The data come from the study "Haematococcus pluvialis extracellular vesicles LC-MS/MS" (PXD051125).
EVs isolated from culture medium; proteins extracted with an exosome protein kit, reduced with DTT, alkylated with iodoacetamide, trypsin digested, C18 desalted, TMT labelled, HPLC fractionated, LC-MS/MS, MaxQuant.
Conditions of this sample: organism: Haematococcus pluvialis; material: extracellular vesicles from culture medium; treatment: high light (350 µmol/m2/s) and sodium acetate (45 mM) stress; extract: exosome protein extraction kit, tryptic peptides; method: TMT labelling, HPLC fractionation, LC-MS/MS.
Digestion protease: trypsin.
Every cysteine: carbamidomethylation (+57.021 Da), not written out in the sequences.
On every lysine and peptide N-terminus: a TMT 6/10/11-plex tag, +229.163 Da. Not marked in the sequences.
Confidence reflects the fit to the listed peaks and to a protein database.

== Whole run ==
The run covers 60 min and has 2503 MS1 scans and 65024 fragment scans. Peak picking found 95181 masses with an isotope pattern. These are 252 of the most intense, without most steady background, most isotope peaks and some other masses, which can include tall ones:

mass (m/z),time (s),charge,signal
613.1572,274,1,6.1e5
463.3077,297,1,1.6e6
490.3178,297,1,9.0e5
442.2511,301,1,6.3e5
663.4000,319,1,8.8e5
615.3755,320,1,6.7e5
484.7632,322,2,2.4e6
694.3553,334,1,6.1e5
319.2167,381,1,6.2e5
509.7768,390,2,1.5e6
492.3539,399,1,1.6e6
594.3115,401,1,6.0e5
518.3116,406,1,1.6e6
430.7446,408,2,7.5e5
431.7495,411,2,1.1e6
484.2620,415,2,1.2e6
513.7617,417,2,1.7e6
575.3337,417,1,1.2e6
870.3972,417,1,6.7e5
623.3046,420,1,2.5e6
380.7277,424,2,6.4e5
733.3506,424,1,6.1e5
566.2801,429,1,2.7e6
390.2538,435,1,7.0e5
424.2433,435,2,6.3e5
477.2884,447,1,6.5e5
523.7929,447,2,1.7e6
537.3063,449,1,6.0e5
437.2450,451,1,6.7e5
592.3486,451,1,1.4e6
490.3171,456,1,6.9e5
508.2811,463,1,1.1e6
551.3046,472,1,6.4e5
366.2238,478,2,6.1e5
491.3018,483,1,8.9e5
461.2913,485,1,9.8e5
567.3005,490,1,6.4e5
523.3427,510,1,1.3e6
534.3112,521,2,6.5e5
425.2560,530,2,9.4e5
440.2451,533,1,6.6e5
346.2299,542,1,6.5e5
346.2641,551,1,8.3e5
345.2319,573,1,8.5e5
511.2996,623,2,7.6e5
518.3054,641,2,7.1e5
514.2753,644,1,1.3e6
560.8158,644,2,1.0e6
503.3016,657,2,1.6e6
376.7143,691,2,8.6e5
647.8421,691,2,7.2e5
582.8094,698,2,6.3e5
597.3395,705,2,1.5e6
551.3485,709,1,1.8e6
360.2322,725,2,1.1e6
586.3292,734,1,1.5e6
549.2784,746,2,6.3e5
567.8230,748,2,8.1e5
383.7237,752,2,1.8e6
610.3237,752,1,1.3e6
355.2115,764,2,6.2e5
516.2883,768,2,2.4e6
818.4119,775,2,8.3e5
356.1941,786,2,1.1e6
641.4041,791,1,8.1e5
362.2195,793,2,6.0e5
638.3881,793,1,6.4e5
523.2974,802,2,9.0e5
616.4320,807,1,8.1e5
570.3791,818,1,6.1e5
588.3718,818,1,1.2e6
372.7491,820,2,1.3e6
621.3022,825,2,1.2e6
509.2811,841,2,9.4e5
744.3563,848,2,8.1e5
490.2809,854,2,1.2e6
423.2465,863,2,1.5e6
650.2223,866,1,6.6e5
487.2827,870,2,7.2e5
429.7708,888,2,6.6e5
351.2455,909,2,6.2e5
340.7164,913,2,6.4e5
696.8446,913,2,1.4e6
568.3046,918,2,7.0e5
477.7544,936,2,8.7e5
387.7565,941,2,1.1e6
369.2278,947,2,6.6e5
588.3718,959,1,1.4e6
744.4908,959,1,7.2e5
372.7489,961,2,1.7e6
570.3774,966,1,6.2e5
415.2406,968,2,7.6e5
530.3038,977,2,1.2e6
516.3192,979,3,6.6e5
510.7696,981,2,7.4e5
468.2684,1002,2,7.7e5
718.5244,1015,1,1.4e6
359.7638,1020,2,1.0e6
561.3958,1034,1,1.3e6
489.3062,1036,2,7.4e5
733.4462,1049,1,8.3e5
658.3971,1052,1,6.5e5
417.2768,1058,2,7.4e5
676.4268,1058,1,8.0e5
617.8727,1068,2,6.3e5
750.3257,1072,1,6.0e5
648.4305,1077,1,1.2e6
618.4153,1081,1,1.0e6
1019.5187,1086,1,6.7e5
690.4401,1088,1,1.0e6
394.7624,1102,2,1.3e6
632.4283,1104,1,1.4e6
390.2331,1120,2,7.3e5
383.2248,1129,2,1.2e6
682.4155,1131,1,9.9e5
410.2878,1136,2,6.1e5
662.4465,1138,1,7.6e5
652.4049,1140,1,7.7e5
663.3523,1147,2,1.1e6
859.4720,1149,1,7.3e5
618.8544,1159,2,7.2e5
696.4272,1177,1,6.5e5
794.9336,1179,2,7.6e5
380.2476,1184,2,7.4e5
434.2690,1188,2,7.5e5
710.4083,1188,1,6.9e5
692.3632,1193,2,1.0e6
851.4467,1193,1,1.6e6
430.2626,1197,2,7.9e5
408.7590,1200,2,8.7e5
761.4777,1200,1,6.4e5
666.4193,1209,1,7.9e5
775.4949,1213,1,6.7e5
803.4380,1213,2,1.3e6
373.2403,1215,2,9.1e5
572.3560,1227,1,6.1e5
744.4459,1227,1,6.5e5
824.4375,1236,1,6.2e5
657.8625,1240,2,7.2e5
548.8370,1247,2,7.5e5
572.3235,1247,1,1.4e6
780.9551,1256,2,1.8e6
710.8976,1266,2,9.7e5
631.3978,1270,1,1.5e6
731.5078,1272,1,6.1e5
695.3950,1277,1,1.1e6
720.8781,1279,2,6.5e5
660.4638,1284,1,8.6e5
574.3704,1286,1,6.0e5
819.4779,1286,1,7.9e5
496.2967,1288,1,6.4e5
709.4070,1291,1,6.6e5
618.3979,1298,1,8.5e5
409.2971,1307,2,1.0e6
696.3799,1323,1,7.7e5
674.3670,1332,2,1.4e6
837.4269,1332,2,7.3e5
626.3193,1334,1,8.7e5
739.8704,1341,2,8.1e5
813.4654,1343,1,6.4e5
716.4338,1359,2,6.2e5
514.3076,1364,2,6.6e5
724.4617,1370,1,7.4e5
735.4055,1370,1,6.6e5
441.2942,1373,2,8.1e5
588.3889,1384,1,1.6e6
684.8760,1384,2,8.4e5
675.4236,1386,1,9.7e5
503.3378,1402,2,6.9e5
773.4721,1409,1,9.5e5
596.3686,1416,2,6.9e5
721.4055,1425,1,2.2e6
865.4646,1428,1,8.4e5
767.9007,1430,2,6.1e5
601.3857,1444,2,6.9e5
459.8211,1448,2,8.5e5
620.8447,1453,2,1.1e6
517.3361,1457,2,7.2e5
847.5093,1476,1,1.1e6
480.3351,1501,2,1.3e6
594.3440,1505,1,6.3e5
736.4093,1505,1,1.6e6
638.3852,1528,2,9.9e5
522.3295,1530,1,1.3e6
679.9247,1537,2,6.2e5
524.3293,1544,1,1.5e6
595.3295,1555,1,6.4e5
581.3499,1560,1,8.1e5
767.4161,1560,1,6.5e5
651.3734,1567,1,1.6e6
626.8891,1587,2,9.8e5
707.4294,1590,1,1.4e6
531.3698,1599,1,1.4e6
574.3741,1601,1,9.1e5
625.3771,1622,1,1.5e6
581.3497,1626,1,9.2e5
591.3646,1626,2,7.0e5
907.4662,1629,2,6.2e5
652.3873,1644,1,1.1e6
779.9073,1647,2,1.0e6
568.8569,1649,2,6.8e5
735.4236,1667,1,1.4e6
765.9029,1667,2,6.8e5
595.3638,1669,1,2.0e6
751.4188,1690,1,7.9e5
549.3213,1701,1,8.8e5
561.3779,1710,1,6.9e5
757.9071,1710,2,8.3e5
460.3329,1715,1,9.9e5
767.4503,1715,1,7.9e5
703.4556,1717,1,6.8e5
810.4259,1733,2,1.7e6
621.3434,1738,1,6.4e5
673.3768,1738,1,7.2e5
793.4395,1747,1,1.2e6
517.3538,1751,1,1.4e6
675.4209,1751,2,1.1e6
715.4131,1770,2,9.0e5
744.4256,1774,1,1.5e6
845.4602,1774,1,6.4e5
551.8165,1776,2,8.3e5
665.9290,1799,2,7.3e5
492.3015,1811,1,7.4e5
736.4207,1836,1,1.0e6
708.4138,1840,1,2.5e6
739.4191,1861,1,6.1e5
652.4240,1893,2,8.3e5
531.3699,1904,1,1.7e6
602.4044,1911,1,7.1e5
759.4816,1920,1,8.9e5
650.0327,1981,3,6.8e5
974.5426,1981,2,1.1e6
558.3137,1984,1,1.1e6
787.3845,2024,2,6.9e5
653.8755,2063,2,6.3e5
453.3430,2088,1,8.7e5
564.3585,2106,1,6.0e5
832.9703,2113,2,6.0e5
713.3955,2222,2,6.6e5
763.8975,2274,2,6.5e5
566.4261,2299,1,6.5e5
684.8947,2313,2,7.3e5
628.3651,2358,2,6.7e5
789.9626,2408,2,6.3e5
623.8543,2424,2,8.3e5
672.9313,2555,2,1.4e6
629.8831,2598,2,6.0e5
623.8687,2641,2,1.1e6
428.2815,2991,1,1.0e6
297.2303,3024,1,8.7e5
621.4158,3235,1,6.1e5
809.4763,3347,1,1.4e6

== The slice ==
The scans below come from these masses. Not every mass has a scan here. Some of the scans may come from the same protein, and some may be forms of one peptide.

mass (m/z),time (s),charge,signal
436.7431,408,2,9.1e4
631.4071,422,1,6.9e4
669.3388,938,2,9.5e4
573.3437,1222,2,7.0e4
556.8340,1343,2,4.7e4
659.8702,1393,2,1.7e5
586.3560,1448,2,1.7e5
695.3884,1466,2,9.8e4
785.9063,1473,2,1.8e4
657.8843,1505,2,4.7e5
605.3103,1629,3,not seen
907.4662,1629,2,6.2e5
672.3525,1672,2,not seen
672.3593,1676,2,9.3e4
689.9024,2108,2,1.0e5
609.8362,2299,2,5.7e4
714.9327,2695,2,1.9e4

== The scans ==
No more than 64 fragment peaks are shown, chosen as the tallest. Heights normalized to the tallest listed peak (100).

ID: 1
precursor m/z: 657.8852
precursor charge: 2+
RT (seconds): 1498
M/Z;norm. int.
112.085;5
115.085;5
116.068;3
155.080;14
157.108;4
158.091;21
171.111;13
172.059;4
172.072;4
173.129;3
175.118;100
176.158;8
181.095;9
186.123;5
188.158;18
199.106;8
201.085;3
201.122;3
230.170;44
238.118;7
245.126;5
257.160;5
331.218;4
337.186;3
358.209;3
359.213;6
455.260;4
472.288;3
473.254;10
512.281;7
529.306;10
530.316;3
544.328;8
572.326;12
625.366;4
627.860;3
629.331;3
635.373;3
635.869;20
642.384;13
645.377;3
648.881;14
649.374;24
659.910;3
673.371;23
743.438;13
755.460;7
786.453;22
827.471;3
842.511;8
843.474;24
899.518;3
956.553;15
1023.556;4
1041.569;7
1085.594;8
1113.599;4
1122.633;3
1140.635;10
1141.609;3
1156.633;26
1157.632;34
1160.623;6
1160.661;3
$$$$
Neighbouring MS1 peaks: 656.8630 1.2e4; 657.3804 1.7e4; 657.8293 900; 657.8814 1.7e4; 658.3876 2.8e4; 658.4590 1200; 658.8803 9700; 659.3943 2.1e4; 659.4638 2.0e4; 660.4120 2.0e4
Suggested sequence: ENVTLGPTVR
ID confidence: 99%
Not ruled out: none
From: Ribosomal protein (HaLaN_06553, A0A699Z6L1, Haematococcus lacustris)
Peak identities:
- 175.118: y1+
- 230.170: tag ion
- 649.374: parent-NH3++
- 843.474: b6+
- 673.371: b4+
- 786.453: b5+
- 158.091: y1-NH3+
- 956.553: y9+
- 155.080: int GP
- 648.881: parent-H2O++
- 171.111: int LG
- 743.438: y7+
- 642.384: y6+
- 572.326: b3+
- 1140.635: b9+
- 529.306: y5+
- 473.254: b2+
- 181.095: int PT-H2O
- 199.106: int PT
- 544.328: a3+
- 842.511: y8+
- 512.281: y5-NH3+
- 1041.569: b8+
- 359.213: b1+
- 112.085: imm. R-NH3
- 257.160: y2-NH3+
- 455.260: y4-NH3+
- 157.108: y1-H2O+
- 625.366: y6-NH3+
- 1023.556: b8-H2O+
- 331.218: a1+
- 472.288: y4+
- 173.129: int VT-CO
- 201.122: int VT
- 645.377: a4+
- 358.209: y3-NH3+
- 1122.633: b9-H2O+

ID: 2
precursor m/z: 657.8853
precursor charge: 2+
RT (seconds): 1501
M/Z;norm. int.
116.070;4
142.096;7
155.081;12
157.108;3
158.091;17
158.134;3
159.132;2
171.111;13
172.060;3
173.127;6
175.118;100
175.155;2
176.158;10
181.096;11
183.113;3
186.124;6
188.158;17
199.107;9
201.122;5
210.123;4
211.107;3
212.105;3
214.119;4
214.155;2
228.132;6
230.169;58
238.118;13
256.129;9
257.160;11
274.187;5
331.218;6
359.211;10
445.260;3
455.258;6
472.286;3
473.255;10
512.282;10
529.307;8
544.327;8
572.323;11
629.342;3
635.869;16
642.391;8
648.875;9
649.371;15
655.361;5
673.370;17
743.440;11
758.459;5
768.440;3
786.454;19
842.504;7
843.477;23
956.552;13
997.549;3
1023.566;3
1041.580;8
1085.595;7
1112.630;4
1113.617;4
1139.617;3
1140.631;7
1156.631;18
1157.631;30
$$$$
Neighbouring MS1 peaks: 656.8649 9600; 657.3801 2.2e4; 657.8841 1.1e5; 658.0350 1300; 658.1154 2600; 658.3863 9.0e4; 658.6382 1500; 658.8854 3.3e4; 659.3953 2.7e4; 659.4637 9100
The same precursor as scan 1 and at about the same time. The peaks in common include that scan's b9+, y1+, y4+, y5+, y6+, y7+, y8+ and y9+.
Suggested sequence: ENVTLGPTVR
ID confidence: 99%
Not ruled out: none
From: Ribosomal protein (HaLaN_06553, A0A699Z6L1, Haematococcus lacustris)
Peak identities:
- 175.118: y1+
- 230.169: tag ion
- 843.477: b6+
- 786.454: b5+
- 158.091: y1-NH3+
- 673.370: b4+
- 649.371: parent-NH3++
- 956.552: y9+
- 171.111: int LG
- 238.118: int GPT-H2O
- 155.081: int GP
- 572.323: b3+
- 743.440: y7+
- 181.096: int PT-H2O
- 257.160: y2-NH3+
- 359.211: b1+
- 473.255: b2+
- 512.282: y5-NH3+
- 199.107: int PT
- 648.875: parent-H2O++
- 256.129: int GPT
- 544.327: a3+
- 529.307: y5+
- 1041.580: b8+
- 642.391: y6+
- 1140.631: b9+
- 842.504: y8+
- 455.258: y4-NH3+
- 186.124: int NV-CO
- 331.218: a1+
- 173.127: int VT-CO
- 758.459: a5+
- 201.122: int VT
- 274.187: y2+
- 655.361: b4-H2O+
- 214.119: int NV
- 183.113: int VT-H2O
- 1023.566: b8-H2O+
- 768.440: b5-H2O+
- 445.260: a2+
- 157.108: y1-H2O+
- 472.286: y4+

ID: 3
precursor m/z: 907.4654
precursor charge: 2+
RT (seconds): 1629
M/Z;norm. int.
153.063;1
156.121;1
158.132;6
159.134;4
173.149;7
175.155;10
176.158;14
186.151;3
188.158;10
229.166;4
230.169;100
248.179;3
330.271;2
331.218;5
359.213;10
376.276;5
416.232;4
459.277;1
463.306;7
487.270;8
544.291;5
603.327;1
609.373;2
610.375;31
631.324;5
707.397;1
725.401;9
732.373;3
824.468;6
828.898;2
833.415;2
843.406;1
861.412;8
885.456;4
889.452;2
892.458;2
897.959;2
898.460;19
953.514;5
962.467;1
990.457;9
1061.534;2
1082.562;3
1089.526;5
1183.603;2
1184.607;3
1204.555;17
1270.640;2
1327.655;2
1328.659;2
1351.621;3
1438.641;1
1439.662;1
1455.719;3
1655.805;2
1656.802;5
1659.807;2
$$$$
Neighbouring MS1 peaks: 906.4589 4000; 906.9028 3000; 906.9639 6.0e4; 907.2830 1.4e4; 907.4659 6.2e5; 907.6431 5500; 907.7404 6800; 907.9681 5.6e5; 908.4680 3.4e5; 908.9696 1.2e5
Suggested sequence: EGAGSTEEVDFSK
ID confidence: 99%
Not ruled out: none
From: Uncharacterized protein (HaLaN_31555, A0A6A0AIB3, Haematococcus lacustris)
Peak identities:
- 230.169: tag ion
- 610.375: y3+
- 898.460: parent-H2O++
- 1204.555: b10+
- 359.213: b1+
- 990.457: b8+
- 725.401: y4+
- 861.412: b7+
- 487.270: b3+
- 463.306: y2+
- 824.468: y5+
- 376.276: y1+
- 1089.526: b9+
- 953.514: y6+
- 331.218: a1+
- 631.324: b5+
- 544.291: b4+
- 416.232: b2+
- 1455.719: y12+
- 1082.562: y7+
- 1351.621: b11+
- 732.373: b6+
- 1184.607: y8+ 13C
- 1328.659: y10+ 13C
- 1183.603: y8+
- 1061.534: a9+
- 1327.655: y10+
- 1270.640: y9+
- 833.415: a7+
- 603.327: a5+
- 962.467: a8+
- 459.277: a3+
- 707.397: y4-H2O+
- 1438.641: b12+
- 843.406: b7-H2O+

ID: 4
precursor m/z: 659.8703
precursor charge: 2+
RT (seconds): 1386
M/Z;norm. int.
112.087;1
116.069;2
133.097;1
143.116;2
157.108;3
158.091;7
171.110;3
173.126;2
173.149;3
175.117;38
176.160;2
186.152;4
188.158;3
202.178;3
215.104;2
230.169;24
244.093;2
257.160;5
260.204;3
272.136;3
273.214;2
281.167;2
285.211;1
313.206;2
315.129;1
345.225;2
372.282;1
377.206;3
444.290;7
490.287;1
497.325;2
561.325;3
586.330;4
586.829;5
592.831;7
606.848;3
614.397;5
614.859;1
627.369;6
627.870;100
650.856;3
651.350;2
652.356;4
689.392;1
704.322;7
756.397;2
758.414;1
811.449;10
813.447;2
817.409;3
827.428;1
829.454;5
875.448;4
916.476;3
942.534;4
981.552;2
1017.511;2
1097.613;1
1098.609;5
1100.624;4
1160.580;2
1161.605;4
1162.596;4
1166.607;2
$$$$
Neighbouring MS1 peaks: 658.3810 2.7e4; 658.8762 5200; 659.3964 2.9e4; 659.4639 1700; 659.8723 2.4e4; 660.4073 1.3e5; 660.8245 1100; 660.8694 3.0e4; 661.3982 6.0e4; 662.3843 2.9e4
Suggested sequence: M(ox)LAAQDVAVR
ID confidence: 99%
Not ruled out: none
From: Ribosomal protein (HaLaN_06553, A0A699Z6L1, Haematococcus lacustris)
Peak identities:
- 627.870: parent-CH4SO++
- 175.117: y1+
- 230.169: tag ion
- 811.449: y8-H2O+
- 444.290: y4+
- 158.091: y1-NH3+
- 257.160: y2-NH3+
- 829.454: y8+
- 942.534: y9+
- 875.448: b6+
- 157.108: y1-H2O+
- 377.206: b1+
- 650.856: parent-H2O++
- 561.325: b3+
- 651.350: parent-NH3++
- 345.225: y3+
- 497.325: b3-CH4SO+
- 981.552: b8-CH4SO+
- 758.414: y7+
- 315.129: int AQD
- 112.087: imm. R-NH3
- 490.287: b2+

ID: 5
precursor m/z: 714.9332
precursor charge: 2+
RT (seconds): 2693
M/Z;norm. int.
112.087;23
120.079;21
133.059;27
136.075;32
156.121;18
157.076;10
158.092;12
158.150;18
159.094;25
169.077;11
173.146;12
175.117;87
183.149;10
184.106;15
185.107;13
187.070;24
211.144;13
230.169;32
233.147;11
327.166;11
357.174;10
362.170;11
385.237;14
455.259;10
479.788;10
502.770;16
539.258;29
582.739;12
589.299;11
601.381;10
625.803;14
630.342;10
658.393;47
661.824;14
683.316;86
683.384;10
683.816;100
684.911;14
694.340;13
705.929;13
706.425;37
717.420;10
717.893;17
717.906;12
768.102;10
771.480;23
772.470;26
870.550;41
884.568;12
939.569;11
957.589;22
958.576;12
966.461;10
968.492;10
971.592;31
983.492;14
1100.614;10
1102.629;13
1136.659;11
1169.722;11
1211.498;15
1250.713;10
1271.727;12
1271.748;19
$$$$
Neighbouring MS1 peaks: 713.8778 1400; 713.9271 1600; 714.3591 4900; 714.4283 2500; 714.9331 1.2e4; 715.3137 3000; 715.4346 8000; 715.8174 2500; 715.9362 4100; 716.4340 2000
Suggested sequence: VESLLVSPISR
ID confidence: 99%
Not ruled out: none
From: RNA helicase (HaLaN_14223, A0A699Z620, Haematococcus lacustris)
Peak identities:
- 175.117: y1+
- 658.393: b4+
- 870.550: b6+
- 706.425: parent-NH3++
- 230.169: tag ion
- 971.592: y9+
- 112.087: imm. R-NH3
- 771.480: b5+
- 957.589: b7+
- 705.929: parent-H2O++
- 884.568: y8+
- 158.092: y1-NH3+
- 939.569: b7-H2O+
- 455.259: y4-NH3+
- 1100.614: y10+

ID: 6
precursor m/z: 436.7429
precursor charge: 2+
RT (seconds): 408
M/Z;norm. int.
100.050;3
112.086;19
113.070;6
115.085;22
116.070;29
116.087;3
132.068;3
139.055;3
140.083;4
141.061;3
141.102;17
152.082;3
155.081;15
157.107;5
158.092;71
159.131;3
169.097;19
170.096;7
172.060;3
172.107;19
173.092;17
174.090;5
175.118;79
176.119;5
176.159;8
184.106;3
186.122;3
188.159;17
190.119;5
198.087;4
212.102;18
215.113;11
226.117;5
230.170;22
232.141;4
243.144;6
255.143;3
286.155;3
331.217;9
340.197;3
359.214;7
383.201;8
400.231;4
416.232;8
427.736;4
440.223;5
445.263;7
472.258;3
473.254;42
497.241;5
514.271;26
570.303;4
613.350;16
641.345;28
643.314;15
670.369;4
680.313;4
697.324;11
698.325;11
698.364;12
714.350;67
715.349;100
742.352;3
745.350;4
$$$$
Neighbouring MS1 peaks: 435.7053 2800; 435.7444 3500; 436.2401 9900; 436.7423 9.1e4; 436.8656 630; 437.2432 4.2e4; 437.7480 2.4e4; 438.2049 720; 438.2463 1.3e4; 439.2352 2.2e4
Suggested sequence: EGGPAGR
ID confidence: 75%
Not ruled out: EGGPGAR 20%
From: RNA helicase (HaLaN_14223, A0A699Z620, Haematococcus lacustris), if the peptide is right
Peak identities, taking the likeliest candidate:
- 175.118: y1+
- 158.092: y1-NH3+
- 473.254: b3+
- 641.345: b5+
- 514.271: y6+
- 230.170: tag ion
- 112.086: imm. R-NH3
- 212.102: int GGP
- 613.350: a5+
- 698.364: b6+
- 215.113: y2-NH3+
- 331.217: a1+
- 383.201: y4-NH3+
- 416.232: b2+
- 359.214: b1+
- 445.263: a3+
- 440.223: y5-NH3+
- 497.241: y6-NH3+
- 226.117: int GPA
- 157.107: y1-H2O+
- 570.303: b4+
- 232.141: y2+
- 400.231: y4+
- 427.736: parent-H2O++
- 670.369: a6+
- 286.155: y3-NH3+

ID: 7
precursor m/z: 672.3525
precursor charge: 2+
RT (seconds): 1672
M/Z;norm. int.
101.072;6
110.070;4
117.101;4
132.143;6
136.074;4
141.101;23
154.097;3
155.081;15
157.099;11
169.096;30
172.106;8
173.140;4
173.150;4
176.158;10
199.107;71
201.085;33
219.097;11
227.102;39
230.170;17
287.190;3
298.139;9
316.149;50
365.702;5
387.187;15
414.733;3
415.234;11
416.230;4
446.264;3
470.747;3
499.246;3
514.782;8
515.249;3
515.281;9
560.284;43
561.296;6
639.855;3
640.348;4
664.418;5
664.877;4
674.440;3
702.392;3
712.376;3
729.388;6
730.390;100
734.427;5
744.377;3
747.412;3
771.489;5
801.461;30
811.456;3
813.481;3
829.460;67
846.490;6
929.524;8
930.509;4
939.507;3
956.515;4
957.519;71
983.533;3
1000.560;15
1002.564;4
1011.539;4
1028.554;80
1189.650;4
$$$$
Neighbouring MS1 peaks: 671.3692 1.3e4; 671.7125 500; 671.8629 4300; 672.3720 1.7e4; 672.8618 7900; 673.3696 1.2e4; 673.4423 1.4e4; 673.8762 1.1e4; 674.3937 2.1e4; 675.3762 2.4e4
Suggested sequence: SQDLGVQAPEA
ID confidence: 99%
Not ruled out: none
From: Omega-amidase (HaLaN_25424, A0A6A0A043, Haematococcus lacustris)
Peak identities:
- 730.390: b5+
- 1028.554: b8+
- 199.107: int PE-CO
- 957.519: b7+
- 829.460: b6+
- 316.149: y3+
- 560.284: b3+
- 227.102: int PE
- 201.085: y2-H2O+
- 801.461: a6+
- 169.096: int AP
- 141.101: int AP-CO
- 230.170: tag ion
- 387.187: y4+
- 1000.560: a8+
- 219.097: y2+
- 157.099: int GV
- 298.139: y3-H2O+
- 929.524: a7+
- 101.072: imm. Q
- 1011.539: b8-NH3+
- 702.392: a5+
- 712.376: b5-H2O+
- 939.507: b7-H2O+
- 515.249: y5+
- 811.456: b6-H2O+

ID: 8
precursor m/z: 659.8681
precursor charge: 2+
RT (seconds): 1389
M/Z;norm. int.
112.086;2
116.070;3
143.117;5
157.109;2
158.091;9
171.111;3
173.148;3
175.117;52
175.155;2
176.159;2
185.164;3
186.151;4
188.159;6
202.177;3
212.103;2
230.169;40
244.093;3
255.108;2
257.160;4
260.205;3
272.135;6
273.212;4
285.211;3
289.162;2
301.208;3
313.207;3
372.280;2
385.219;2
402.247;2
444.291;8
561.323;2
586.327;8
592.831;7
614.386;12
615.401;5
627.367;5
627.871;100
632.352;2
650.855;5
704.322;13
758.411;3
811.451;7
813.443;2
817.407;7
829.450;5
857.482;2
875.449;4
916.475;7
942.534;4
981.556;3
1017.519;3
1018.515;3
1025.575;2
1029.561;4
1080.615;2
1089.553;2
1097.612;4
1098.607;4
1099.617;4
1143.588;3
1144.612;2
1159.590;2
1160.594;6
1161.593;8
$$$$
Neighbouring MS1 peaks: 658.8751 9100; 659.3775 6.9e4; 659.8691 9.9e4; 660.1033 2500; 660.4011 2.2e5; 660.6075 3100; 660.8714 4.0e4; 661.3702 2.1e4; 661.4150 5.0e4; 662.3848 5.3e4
Same precursor as scan 4 and at about the same time. Shared peaks include scan 4's b3+, b6+, y1+, y4+, y7+, y8+ and y9+.
Suggested sequence: M(ox)LAAQDVAVR
ID confidence: 90%
Not ruled out: none
From: Ribosomal protein (HaLaN_06553, A0A699Z6L1, Haematococcus lacustris)
Peak identities:
- 627.871: parent-CH4SO++
- 175.117: y1+
- 230.169: tag ion
- 158.091: y1-NH3+
- 444.291: y4+
- 811.451: y8-H2O+
- 829.450: y8+
- 650.855: parent-H2O++
- 875.449: b6+
- 942.534: y9+
- 257.160: y2-NH3+
- 758.411: y7+
- 981.556: b8-CH4SO+
- 1144.612: b9+
- 1080.615: b9-CH4SO+
- 561.323: b3+
- 112.086: imm. R-NH3
- 632.352: b4+
- 157.109: y1-H2O+
Probably co-isolated: ACQDLVINR/2 at m/z 659.36, with y2+ 289.162, b4+ 704.322, b5+ 817.407, y7+ 857.482, b6+ 916.475, b7+ 1029.561

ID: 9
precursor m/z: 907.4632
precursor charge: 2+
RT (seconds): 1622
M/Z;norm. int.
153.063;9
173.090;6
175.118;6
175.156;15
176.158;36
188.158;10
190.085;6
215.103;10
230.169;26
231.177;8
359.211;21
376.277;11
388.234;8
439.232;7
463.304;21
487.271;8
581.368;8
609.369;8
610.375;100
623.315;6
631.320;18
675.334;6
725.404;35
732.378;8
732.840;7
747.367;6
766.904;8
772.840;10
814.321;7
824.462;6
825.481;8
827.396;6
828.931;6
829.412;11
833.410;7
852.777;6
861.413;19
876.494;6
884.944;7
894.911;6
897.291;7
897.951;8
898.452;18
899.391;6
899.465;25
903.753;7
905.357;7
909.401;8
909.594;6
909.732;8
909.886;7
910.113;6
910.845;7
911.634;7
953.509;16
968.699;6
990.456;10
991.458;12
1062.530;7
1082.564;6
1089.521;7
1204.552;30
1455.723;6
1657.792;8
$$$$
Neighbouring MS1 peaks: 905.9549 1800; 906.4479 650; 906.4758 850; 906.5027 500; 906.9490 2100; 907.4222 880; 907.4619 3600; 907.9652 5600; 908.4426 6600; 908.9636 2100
The same precursor as scan 3 and at about the same time. The peaks in common include scan 3's y1+, y2+, y3+, y4+, y5+, y6+, y7+ and y12+.
Suggested sequence: EGAGSTEEVDFSK
ID confidence: 99%
Not ruled out: none
From: Uncharacterized protein (HaLaN_31555, A0A6A0AIB3, Haematococcus lacustris)
Peak identities:
- 610.375: y3+
- 725.404: y4+
- 1204.552: b10+
- 230.169: tag ion
- 463.304: y2+
- 359.211: b1+
- 861.413: b7+
- 631.320: b5+
- 898.452: parent-H2O++
- 953.509: y6+
- 376.277: y1+
- 215.103: int VD
- 990.456: b8+
- 388.234: a2+
- 732.378: b6+
- 487.271: b3+
- 1089.521: b9+
- 824.462: y5+
- 1082.564: y7+
- 1455.723: y12+

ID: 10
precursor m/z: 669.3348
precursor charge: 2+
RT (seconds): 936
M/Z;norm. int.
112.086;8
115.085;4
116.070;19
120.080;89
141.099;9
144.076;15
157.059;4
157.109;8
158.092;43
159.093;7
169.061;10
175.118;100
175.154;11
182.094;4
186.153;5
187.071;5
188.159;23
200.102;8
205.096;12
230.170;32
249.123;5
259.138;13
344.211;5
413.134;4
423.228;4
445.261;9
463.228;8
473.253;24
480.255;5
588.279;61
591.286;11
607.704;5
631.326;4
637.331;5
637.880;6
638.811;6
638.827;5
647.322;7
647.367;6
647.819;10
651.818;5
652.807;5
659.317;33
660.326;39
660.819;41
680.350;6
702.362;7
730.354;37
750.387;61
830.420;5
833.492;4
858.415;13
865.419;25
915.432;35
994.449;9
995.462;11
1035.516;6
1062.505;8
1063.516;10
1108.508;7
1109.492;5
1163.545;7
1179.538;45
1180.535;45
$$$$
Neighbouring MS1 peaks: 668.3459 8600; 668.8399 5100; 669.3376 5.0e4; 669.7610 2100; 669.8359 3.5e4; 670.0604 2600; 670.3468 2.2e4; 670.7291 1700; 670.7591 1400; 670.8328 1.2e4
Suggested sequence: NEDAAQGFTR
ID confidence: 99%
Not ruled out: none
From: SPX domain-containing protein (HaLaN_24486, A0A699ZV66, Haematococcus lacustris)
Peak identities:
- 175.118: y1+
- 120.080: imm. F
- 588.279: b3+
- 750.387: y7+
- 158.092: y1-NH3+
- 660.819: parent-NH3++
- 660.326: parent-H2O++
- 730.354: b5+
- 915.432: b7+
- 659.317: b4+
- 230.170: tag ion
- 865.419: y8+
- 473.253: b2+
- 259.138: y2-NH3+
- 858.415: b6+
- 205.096: int GF
- 591.286: y5-NH3+
- 1063.516: b8+ 13C
- 445.261: a2+
- 994.449: y9+
- 1062.505: b8+
- 157.109: y1-H2O+
- 463.228: y4-NH3+
- 200.102: int AQ
- 112.086: imm. R-NH3
- 1163.545: b9+
- 702.362: a5+
- 344.211: b1+
- 480.255: y4+
- 249.123: int FT
- 830.420: a6+
- 187.071: int DA
- 423.228: y3+

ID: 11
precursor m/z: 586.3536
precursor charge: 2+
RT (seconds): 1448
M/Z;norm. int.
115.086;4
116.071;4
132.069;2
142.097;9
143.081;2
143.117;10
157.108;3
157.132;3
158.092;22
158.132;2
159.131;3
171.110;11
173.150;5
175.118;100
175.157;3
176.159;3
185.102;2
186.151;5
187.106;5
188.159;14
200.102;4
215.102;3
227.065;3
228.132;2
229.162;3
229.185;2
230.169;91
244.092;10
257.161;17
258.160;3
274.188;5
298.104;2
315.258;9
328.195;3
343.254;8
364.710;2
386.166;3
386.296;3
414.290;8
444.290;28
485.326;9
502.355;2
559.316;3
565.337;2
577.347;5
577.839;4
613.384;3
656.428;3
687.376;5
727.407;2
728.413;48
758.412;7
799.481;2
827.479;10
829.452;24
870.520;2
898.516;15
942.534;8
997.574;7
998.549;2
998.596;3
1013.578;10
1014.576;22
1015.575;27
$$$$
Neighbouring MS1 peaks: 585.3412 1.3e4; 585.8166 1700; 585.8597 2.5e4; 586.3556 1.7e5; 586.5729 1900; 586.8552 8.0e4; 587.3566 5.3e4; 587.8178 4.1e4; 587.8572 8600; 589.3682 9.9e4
Relative to scan 8, this peptide measures about 147.03 Da lighter. The peaks in common include that scan's y1+, y4+, y7+ and y8+. Shifted by that mass: scan 8's b3+ to 414.290 (b2+ here), b4+ to 485.326 (b3+ here), b6+ to 728.413 (b5+ here), b9+ to 997.574 (b8+ here).
Suggested sequence: LAAQDVAVR
ID confidence: 99%
Not ruled out: none
From: Ribosomal protein (HaLaN_06553, A0A699Z6L1, Haematococcus lacustris)
Peak identities:
- 175.118: y1+
- 230.169: tag ion
- 728.413: b5+
- 444.290: y4+
- 829.452: y8+
- 158.092: y1-NH3+
- 257.161: y2-NH3+
- 898.516: b7+
- 171.110: int VA
- 143.117: int VA-CO
- 827.479: b6+
- 244.092: int QD
- 315.258: a1+
- 485.326: b3+
- 343.254: b1+
- 414.290: b2+
- 758.412: y7+
- 997.574: b8+
- 687.376: y6+
- 274.188: y2+
- 577.347: parent-H2O++
- 187.106: int DV-CO
- 200.102: int AQ
- 115.086: int AA-CO
- 577.839: parent-NH3++
- 613.384: b4+
- 386.296: a2+
- 215.102: int DV
- 328.195: y3-NH3+
- 559.316: y5+
- 157.108: y1-H2O+
- 386.166: int AAQD
- 143.081: int AA
- 870.520: a7+
- 799.481: a6+

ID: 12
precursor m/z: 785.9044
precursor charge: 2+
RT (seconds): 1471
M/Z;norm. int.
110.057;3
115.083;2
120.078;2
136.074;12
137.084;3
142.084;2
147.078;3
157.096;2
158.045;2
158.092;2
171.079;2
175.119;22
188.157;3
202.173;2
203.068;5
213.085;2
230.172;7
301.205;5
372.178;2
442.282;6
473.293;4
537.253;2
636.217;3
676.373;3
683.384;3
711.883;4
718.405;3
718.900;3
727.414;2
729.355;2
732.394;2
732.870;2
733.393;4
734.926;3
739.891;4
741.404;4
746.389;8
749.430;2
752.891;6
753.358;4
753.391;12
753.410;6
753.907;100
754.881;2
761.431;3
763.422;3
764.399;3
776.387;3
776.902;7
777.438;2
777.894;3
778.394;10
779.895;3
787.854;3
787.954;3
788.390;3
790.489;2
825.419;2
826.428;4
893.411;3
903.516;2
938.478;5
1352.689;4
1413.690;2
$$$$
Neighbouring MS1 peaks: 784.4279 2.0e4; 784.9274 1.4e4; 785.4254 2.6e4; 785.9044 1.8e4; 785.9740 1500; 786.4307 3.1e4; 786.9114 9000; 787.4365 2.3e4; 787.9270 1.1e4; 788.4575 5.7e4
Suggested sequence: AATASDM(ox)YQVLR
ID confidence: 45%
Not ruled out: other 55%
From: Uncharacterized protein (HaLaN_08975, A0A699YSF3, Haematococcus lacustris), if the peptide is right
Peak identities:
- 753.907: parent-CH4SO++
- 175.119: y1+
- 136.074: imm. Y
- 746.389: b6+
- 776.902: parent-H2O++
- 301.205: b1+
- 473.293: b3+
- 893.411: b7+
- 761.431: y6-CH4SO+
- 158.092: y1-NH3+
- 825.419: y6+

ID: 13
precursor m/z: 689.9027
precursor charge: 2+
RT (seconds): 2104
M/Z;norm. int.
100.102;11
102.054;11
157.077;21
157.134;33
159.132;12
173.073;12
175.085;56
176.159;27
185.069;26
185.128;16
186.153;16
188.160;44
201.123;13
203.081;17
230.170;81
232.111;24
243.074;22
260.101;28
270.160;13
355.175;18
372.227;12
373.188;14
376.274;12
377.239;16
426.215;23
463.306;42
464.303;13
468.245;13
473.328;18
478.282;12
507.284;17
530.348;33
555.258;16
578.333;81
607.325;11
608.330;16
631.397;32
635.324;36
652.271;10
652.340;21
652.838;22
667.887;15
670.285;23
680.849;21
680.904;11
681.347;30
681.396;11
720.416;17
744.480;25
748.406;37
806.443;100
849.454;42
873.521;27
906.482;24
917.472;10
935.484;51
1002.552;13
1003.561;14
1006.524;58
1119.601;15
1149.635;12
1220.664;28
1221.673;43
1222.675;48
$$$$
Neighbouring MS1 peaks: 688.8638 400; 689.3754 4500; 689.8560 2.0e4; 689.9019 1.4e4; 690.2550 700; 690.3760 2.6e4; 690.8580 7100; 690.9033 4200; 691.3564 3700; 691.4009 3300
Suggested sequence: FEELTGPK
ID confidence: 99%
Not ruled out: none
From: RNA helicase (HaLaN_14223, A0A699Z620, Haematococcus lacustris)
Peak identities:
- 230.170: tag ion
- 849.454: b5+
- 748.406: b4+
- 635.324: b3+
- 530.348: y3+
- 631.397: y4+
- 873.521: y6+
- 744.480: y5+
- 906.482: b6+
- 473.328: y2+
- 720.416: a4+
- 377.239: b1+
- 1003.561: y7+ 13C
- 1002.552: y7+
- 376.274: y1+
- 478.282: a2+
- 102.054: imm. E
- 681.396: parent-NH3++
- 607.325: a3+
- 680.904: parent-H2O++

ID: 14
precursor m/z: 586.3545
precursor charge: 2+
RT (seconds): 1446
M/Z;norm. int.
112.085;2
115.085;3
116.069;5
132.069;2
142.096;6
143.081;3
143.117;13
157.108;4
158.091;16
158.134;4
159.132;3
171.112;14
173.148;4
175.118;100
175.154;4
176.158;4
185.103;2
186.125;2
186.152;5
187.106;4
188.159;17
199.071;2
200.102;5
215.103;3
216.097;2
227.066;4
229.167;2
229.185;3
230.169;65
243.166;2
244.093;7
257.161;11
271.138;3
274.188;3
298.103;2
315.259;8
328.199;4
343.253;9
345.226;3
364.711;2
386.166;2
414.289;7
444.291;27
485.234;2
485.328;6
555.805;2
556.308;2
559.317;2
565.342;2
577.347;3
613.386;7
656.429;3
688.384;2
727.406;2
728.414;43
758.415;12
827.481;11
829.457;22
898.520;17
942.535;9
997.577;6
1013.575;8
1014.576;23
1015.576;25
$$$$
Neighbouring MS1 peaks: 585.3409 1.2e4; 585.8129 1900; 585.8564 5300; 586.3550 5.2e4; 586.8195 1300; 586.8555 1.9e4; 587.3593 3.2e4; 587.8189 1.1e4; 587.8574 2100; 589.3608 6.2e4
Same precursor as scan 11 and at about the same time. Shared peaks include scan 11's b7+, b8+, y1+, y2+, y4+, y5+, y7+ and y8+.
Suggested sequence: LAAQDVAVR
ID confidence: 99%
Not ruled out: none
From: Ribosomal protein (HaLaN_06553, A0A699Z6L1, Haematococcus lacustris)
Peak identities:
- 175.118: y1+
- 230.169: tag ion
- 728.414: b5+
- 444.291: y4+
- 829.457: y8+
- 898.520: b7+
- 158.091: y1-NH3+
- 171.112: int VA
- 143.117: int VA-CO
- 758.415: y7+
- 827.481: b6+
- 257.161: y2-NH3+
- 343.253: b1+
- 315.259: a1+
- 414.289: b2+
- 244.093: int QD
- 613.386: b4+
- 997.577: b8+
- 485.328: b3+
- 200.102: int AQ
- 157.108: y1-H2O+
- 187.106: int DV-CO
- 328.199: y3-NH3+
- 577.347: parent-H2O++
- 345.226: y3+
- 274.188: y2+
- 115.085: int AA-CO
- 143.081: int AA
- 271.138: int AAQ
- 215.103: int DV
- 559.317: y5+
- 216.097: int QD-CO
- 386.166: int AAQD

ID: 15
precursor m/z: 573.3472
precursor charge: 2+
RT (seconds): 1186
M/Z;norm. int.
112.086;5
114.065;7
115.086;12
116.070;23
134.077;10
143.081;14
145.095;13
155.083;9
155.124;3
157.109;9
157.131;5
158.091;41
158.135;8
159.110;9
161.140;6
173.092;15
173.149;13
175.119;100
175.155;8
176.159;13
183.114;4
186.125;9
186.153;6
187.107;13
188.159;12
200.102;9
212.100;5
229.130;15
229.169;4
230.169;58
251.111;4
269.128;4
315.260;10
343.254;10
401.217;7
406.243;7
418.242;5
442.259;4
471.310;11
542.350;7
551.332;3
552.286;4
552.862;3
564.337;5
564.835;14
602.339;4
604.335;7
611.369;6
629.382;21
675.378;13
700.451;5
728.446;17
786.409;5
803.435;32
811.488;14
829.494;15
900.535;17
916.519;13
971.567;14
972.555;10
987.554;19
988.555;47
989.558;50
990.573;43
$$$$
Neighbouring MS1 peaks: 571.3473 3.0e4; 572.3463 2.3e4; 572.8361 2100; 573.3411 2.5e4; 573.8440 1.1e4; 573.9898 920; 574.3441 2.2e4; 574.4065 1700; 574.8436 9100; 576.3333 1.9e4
Suggested sequence: IQASVTAAR
ID confidence: 99%
Not ruled out: none
From: Uncharacterized protein (HaLaN_03000, A0A699YPK2, Haematococcus lacustris)
Peak identities:
- 175.119: y1+
- 230.169: tag ion
- 158.091: y1-NH3+
- 803.435: y8+
- 629.382: b4+
- 728.446: b5+
- 900.535: b7+
- 829.494: b6+
- 173.092: int TA
- 229.130: y2-NH3+
- 971.567: b8+
- 143.081: int AA
- 564.835: parent-NH3++
- 811.488: b6-H2O+
- 187.107: int SV
- 675.378: y7+
- 145.095: int TA-CO
- 115.086: int AA-CO
- 471.310: b2+
- 343.254: b1+
- 315.260: a1+
- 200.102: int QA
- 155.083: int TA-H2O
- 157.109: y1-H2O+
- 604.335: y6+
- 542.350: b3+
- 401.217: y4-NH3+
- 611.369: b4-H2O+
- 112.086: imm. R-NH3
- 564.337: parent-H2O++
- 418.242: y4+
- 786.409: y8-NH3+
- 700.451: a5+

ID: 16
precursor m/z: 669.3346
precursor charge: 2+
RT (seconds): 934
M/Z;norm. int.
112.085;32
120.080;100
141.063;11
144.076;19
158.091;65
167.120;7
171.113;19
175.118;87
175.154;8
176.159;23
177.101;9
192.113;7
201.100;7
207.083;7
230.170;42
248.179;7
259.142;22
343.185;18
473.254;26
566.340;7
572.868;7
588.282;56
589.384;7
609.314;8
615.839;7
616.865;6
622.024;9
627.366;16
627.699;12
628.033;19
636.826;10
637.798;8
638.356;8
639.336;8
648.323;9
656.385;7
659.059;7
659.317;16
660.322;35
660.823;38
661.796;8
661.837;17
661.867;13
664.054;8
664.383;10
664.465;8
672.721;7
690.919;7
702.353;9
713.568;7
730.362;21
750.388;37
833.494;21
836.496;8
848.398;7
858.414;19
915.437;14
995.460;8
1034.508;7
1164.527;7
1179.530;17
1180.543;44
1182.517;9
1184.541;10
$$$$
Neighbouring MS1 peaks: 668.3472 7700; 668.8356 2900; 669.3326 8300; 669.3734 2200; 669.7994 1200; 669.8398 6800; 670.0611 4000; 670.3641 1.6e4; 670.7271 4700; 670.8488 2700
The same precursor as scan 10 and at about the same time. Recurring here: that scan's b2+, b3+, b4+, b5+, b6+, b7+, y1+ and y7+.
Suggested sequence: NEDAAQGFTR
ID confidence: 99%
Not ruled out: none
From: SPX domain-containing protein (HaLaN_24486, A0A699ZV66, Haematococcus lacustris)
Peak identities:
- 120.080: imm. F
- 175.118: y1+
- 158.091: y1-NH3+
- 588.282: b3+
- 230.170: tag ion
- 660.823: parent-NH3++
- 750.388: y7+
- 660.322: parent-H2O++
- 112.085: imm. R-NH3
- 473.254: b2+
- 259.142: y2-NH3+
- 730.362: b5+
- 858.414: b6+
- 659.317: b4+
- 915.437: b7+
- 848.398: y8-NH3+

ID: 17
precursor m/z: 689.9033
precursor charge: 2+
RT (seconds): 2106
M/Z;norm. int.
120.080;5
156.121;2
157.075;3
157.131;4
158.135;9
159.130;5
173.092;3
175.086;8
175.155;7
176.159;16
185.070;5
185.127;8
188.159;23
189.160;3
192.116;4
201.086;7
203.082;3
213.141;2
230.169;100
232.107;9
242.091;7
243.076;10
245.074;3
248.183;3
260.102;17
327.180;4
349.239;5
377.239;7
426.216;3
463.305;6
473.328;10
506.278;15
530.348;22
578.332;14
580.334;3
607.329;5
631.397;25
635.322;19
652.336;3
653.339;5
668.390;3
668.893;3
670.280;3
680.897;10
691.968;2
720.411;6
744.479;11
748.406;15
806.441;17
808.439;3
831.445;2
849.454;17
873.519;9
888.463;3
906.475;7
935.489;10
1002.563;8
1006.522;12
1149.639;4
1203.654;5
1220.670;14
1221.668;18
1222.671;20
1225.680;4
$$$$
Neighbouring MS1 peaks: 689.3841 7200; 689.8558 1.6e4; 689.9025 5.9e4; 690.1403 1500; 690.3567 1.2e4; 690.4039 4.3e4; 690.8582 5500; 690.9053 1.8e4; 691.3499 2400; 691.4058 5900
Same precursor as scan 13 and at about the same time. Shared peaks include scan 13's b5+, b6+, y2+, y3+, y4+, y5+, y6+ and y7+.
Suggested sequence: FEELTGPK
ID confidence: 99%
Not ruled out: none
From: RNA helicase (HaLaN_14223, A0A699Z620, Haematococcus lacustris)
Peak identities:
- 230.169: tag ion
- 631.397: y4+
- 530.348: y3+
- 635.322: b3+
- 849.454: b5+
- 506.278: b2+
- 748.406: b4+
- 744.479: y5+
- 680.897: parent-H2O++
- 473.328: y2+
- 873.519: y6+
- 1002.563: y7+
- 906.475: b6+
- 377.239: b1+
- 720.411: a4+
- 607.329: a3+
- 120.080: imm. F
- 349.239: a1+
- 888.463: b6-H2O+
- 831.445: b5-H2O+

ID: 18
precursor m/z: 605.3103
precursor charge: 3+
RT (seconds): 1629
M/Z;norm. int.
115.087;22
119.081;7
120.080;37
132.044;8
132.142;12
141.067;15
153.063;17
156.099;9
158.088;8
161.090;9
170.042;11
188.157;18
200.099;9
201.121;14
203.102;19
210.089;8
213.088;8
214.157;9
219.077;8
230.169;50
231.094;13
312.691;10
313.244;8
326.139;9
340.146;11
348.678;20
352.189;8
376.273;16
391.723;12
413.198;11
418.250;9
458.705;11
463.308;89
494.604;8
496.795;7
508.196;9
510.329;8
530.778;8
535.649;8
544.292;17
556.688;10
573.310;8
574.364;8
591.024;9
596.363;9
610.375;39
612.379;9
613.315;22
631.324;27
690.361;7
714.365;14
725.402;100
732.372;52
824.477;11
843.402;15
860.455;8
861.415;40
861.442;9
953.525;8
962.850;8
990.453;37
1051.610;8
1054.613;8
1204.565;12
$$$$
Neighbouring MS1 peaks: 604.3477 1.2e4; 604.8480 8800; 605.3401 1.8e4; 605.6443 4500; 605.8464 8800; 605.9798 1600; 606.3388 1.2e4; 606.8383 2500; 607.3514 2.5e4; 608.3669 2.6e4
The same neutral mass as scan 9, at another charge and at about the same time. Recurring here: that scan's b6+, b7+, b8+, y1+, y2+, y3+, y4+ and y5+.
Suggested sequence: EGAGSTEEVDFSK
ID confidence: 99%
Not ruled out: none
From: Uncharacterized protein (HaLaN_31555, A0A6A0AIB3, Haematococcus lacustris)
Peak identities:
- 725.402: y4+
- 463.308: y2+
- 732.372: b6+
- 230.169: tag ion
- 861.415: b7+
- 610.375: y3+
- 990.453: b8+
- 120.080: imm. F
- 631.324: b5+
- 613.315: b5-H2O+
- 544.292: b4+
- 376.273: y1+
- 843.402: b7-H2O+
- 714.365: b6-H2O+
- 824.477: y5+

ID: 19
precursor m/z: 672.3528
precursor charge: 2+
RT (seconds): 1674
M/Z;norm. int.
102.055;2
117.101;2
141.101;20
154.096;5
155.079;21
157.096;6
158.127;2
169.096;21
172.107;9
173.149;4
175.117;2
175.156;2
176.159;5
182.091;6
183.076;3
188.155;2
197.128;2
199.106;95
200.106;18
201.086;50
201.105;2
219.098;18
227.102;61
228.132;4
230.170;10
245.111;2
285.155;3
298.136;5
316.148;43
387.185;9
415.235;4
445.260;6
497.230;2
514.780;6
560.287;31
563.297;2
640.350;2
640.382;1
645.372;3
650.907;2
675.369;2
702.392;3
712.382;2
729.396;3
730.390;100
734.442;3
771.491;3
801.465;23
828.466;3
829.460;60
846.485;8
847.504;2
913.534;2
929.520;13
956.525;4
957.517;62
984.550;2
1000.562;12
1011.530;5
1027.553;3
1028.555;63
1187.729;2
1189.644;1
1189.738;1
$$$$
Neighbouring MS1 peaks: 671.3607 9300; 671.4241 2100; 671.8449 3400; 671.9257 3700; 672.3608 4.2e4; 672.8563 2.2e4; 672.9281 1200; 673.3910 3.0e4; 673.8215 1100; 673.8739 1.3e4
The same precursor as scan 7 and at about the same time. The peaks in common include that scan's b3+, b5+, b6+, b7+, b8+, y2+, y3+ and y4+.
Suggested sequence: SQDLGVQAPEA
ID confidence: 99%
Not ruled out: none
From: Omega-amidase (HaLaN_25424, A0A6A0A043, Haematococcus lacustris)
Peak identities:
- 730.390: b5+
- 199.106: int PE-CO
- 1028.555: b8+
- 957.517: b7+
- 227.102: int PE
- 829.460: b6+
- 201.086: y2-H2O+
- 316.148: y3+
- 560.287: b3+
- 801.465: a6+
- 169.096: int AP
- 141.101: int AP-CO
- 219.098: y2+
- 929.520: a7+
- 1000.562: a8+
- 230.170: tag ion
- 387.185: y4+
- 157.096: int GV
- 445.260: b2+
- 1011.530: b8-NH3+
- 298.136: y3-H2O+
- 228.132: int VQ
- 285.155: int GVQ
- 702.392: a5+
- 497.230: y5-H2O+
- 102.055: imm. E
- 712.382: b5-H2O+

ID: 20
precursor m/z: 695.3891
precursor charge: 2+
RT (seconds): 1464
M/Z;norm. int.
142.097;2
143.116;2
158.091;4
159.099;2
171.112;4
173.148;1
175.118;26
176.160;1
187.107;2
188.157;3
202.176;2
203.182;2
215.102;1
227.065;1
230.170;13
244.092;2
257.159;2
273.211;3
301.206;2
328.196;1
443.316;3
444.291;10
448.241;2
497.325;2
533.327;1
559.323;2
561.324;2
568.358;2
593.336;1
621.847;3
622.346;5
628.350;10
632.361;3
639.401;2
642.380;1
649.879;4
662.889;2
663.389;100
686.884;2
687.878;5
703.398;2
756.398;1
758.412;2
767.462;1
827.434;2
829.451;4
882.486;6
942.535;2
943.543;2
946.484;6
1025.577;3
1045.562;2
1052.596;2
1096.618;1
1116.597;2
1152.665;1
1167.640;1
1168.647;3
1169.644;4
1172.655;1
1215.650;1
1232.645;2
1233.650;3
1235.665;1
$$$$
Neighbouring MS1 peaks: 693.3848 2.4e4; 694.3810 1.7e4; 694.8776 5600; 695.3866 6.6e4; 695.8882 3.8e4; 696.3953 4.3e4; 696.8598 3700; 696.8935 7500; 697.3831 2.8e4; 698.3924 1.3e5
Relative to scan 4, the neutral mass is about 71.04 Da heavier. Shared peaks include scan 4's y1+, y4+, y7+, y8+ and y9+. Moved by the same mass: that scan's b1+ to 448.241 (b2+ here), b2+ to 561.324 (b3+ here), b3+ to 632.361 (b4+ here), b6+ to 946.484 (b7+ here).
Suggested sequence: AM(ox)LAAQDVAVR
ID confidence: 99%
Not ruled out: none
From: Ribosomal protein (HaLaN_06553, A0A699Z6L1, Haematococcus lacustris)
Peak identities:
- 663.389: parent-CH4SO++
- 175.118: y1+
- 230.170: tag ion
- 444.291: y4+
- 882.486: b7-CH4SO+
- 946.484: b7+
- 829.451: y8+
- 158.091: y1-NH3+
- 273.211: a1+
- 1025.577: y10-CH4SO+
- 632.361: b4+
- 943.543: y9+ 13C
- 942.535: y9+
- 301.206: b1+
- 257.159: y2-NH3+
- 448.241: b2+
- 561.324: b3+
- 1045.562: b8+
- 1052.596: b9-CH4SO+
- 497.325: b3-CH4SO+
- 703.398: b5+
- 639.401: b5-CH4SO+
- 1116.597: b9+
- 758.412: y7+
- 559.323: y5+
- 328.196: y3-NH3+
- 767.462: b6-CH4SO+
- 1215.650: b10+
- 533.327: a3+

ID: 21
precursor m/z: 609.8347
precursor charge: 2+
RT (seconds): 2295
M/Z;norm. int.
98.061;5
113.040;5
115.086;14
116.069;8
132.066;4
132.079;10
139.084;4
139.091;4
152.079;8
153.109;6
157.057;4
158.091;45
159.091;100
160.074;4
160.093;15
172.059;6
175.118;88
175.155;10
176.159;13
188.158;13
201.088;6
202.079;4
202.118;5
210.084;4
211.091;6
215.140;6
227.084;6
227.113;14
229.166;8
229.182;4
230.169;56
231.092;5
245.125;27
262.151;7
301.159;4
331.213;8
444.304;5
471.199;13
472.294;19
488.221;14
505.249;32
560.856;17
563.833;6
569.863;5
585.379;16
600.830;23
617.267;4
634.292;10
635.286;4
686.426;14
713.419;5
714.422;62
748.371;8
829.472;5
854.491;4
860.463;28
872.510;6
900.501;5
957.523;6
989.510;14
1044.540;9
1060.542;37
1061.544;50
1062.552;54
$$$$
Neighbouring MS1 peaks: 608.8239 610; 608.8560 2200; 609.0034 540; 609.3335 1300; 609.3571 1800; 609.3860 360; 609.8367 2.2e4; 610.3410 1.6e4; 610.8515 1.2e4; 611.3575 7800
Suggested sequence: ELLEWGSR
ID confidence: 99%
Not ruled out: none
From: pyruvate decarboxylase (HaLaN_08821, A0A699ZC28, Haematococcus lacustris)
Peak identities:
- 159.091: imm. W
- 175.118: y1+
- 714.422: b4+
- 230.169: tag ion
- 158.091: y1-NH3+
- 505.249: y4+
- 860.463: y7+
- 245.125: y2-NH3+
- 600.830: parent-H2O++
- 472.294: b2+
- 585.379: b3+
- 160.093: imm. W 13C
- 686.426: a4+
- 488.221: y4-NH3+
- 634.292: y5+
- 1044.540: b7+
- 331.213: a1+
- 262.151: y2+
- 957.523: b6+
- 872.510: a5+
- 444.304: a2+
- 900.501: b5+
- 617.267: y5-NH3+
- 301.159: y3-H2O+

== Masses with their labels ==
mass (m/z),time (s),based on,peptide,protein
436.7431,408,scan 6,EGGPAGR (uncertain),"RNA helicase (A0A699Z620), if the peptide is right"
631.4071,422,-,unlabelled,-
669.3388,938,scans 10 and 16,NEDAAQGFTR,SPX domain-containing protein (A0A699ZV66)
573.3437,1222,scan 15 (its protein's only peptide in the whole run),IQASVTAAR,Uncharacterized protein (A0A699YPK2) (rests on one peptide)
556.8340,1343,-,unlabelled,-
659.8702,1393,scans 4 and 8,M(ox)LAAQDVAVR,Ribosomal protein (A0A699Z6L1)
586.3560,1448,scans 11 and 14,LAAQDVAVR,Ribosomal protein (A0A699Z6L1)
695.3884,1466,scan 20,AM(ox)LAAQDVAVR,Ribosomal protein (A0A699Z6L1)
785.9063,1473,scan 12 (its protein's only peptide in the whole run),AATASDM(ox)YQVLR (only a guess),"Uncharacterized protein (A0A699YSF3), if the peptide is right (rests on one peptide)"
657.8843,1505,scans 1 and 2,ENVTLGPTVR,Ribosomal protein (A0A699Z6L1)
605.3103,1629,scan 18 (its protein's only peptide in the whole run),EGAGSTEEVDFSK,Uncharacterized protein (A0A6A0AIB3) (rests on one peptide)
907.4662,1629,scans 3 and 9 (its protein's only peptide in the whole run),EGAGSTEEVDFSK,Uncharacterized protein (A0A6A0AIB3) (rests on one peptide)
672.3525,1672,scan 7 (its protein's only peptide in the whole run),SQDLGVQAPEA,Omega-amidase (A0A6A0A043) (rests on one peptide)
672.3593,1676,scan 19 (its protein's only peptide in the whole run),SQDLGVQAPEA,Omega-amidase (A0A6A0A043) (rests on one peptide)
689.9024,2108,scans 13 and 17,FEELTGPK,RNA helicase (A0A699Z620)
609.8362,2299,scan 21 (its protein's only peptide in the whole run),ELLEWGSR,pyruvate decarboxylase (A0A699ZC28) (rests on one peptide)
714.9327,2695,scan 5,VESLLVSPISR,RNA helicase (A0A699Z620)

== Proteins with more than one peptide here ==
- Scans 1, 2, 4, 8, 11, 14 and 20: 4 peptides of Ribosomal protein (HaLaN_06553, A0A699Z6L1, Haematococcus lacustris). These scans cover residues 14-23 and 72-82 of its 155 residues.
- Scans 5, 13 and 17: 2 peptides of RNA helicase (HaLaN_14223, A0A699Z620, Haematococcus lacustris). These scans cover residues 25-32 and 241-251 of its 582 residues. Scan 6 may belong here too.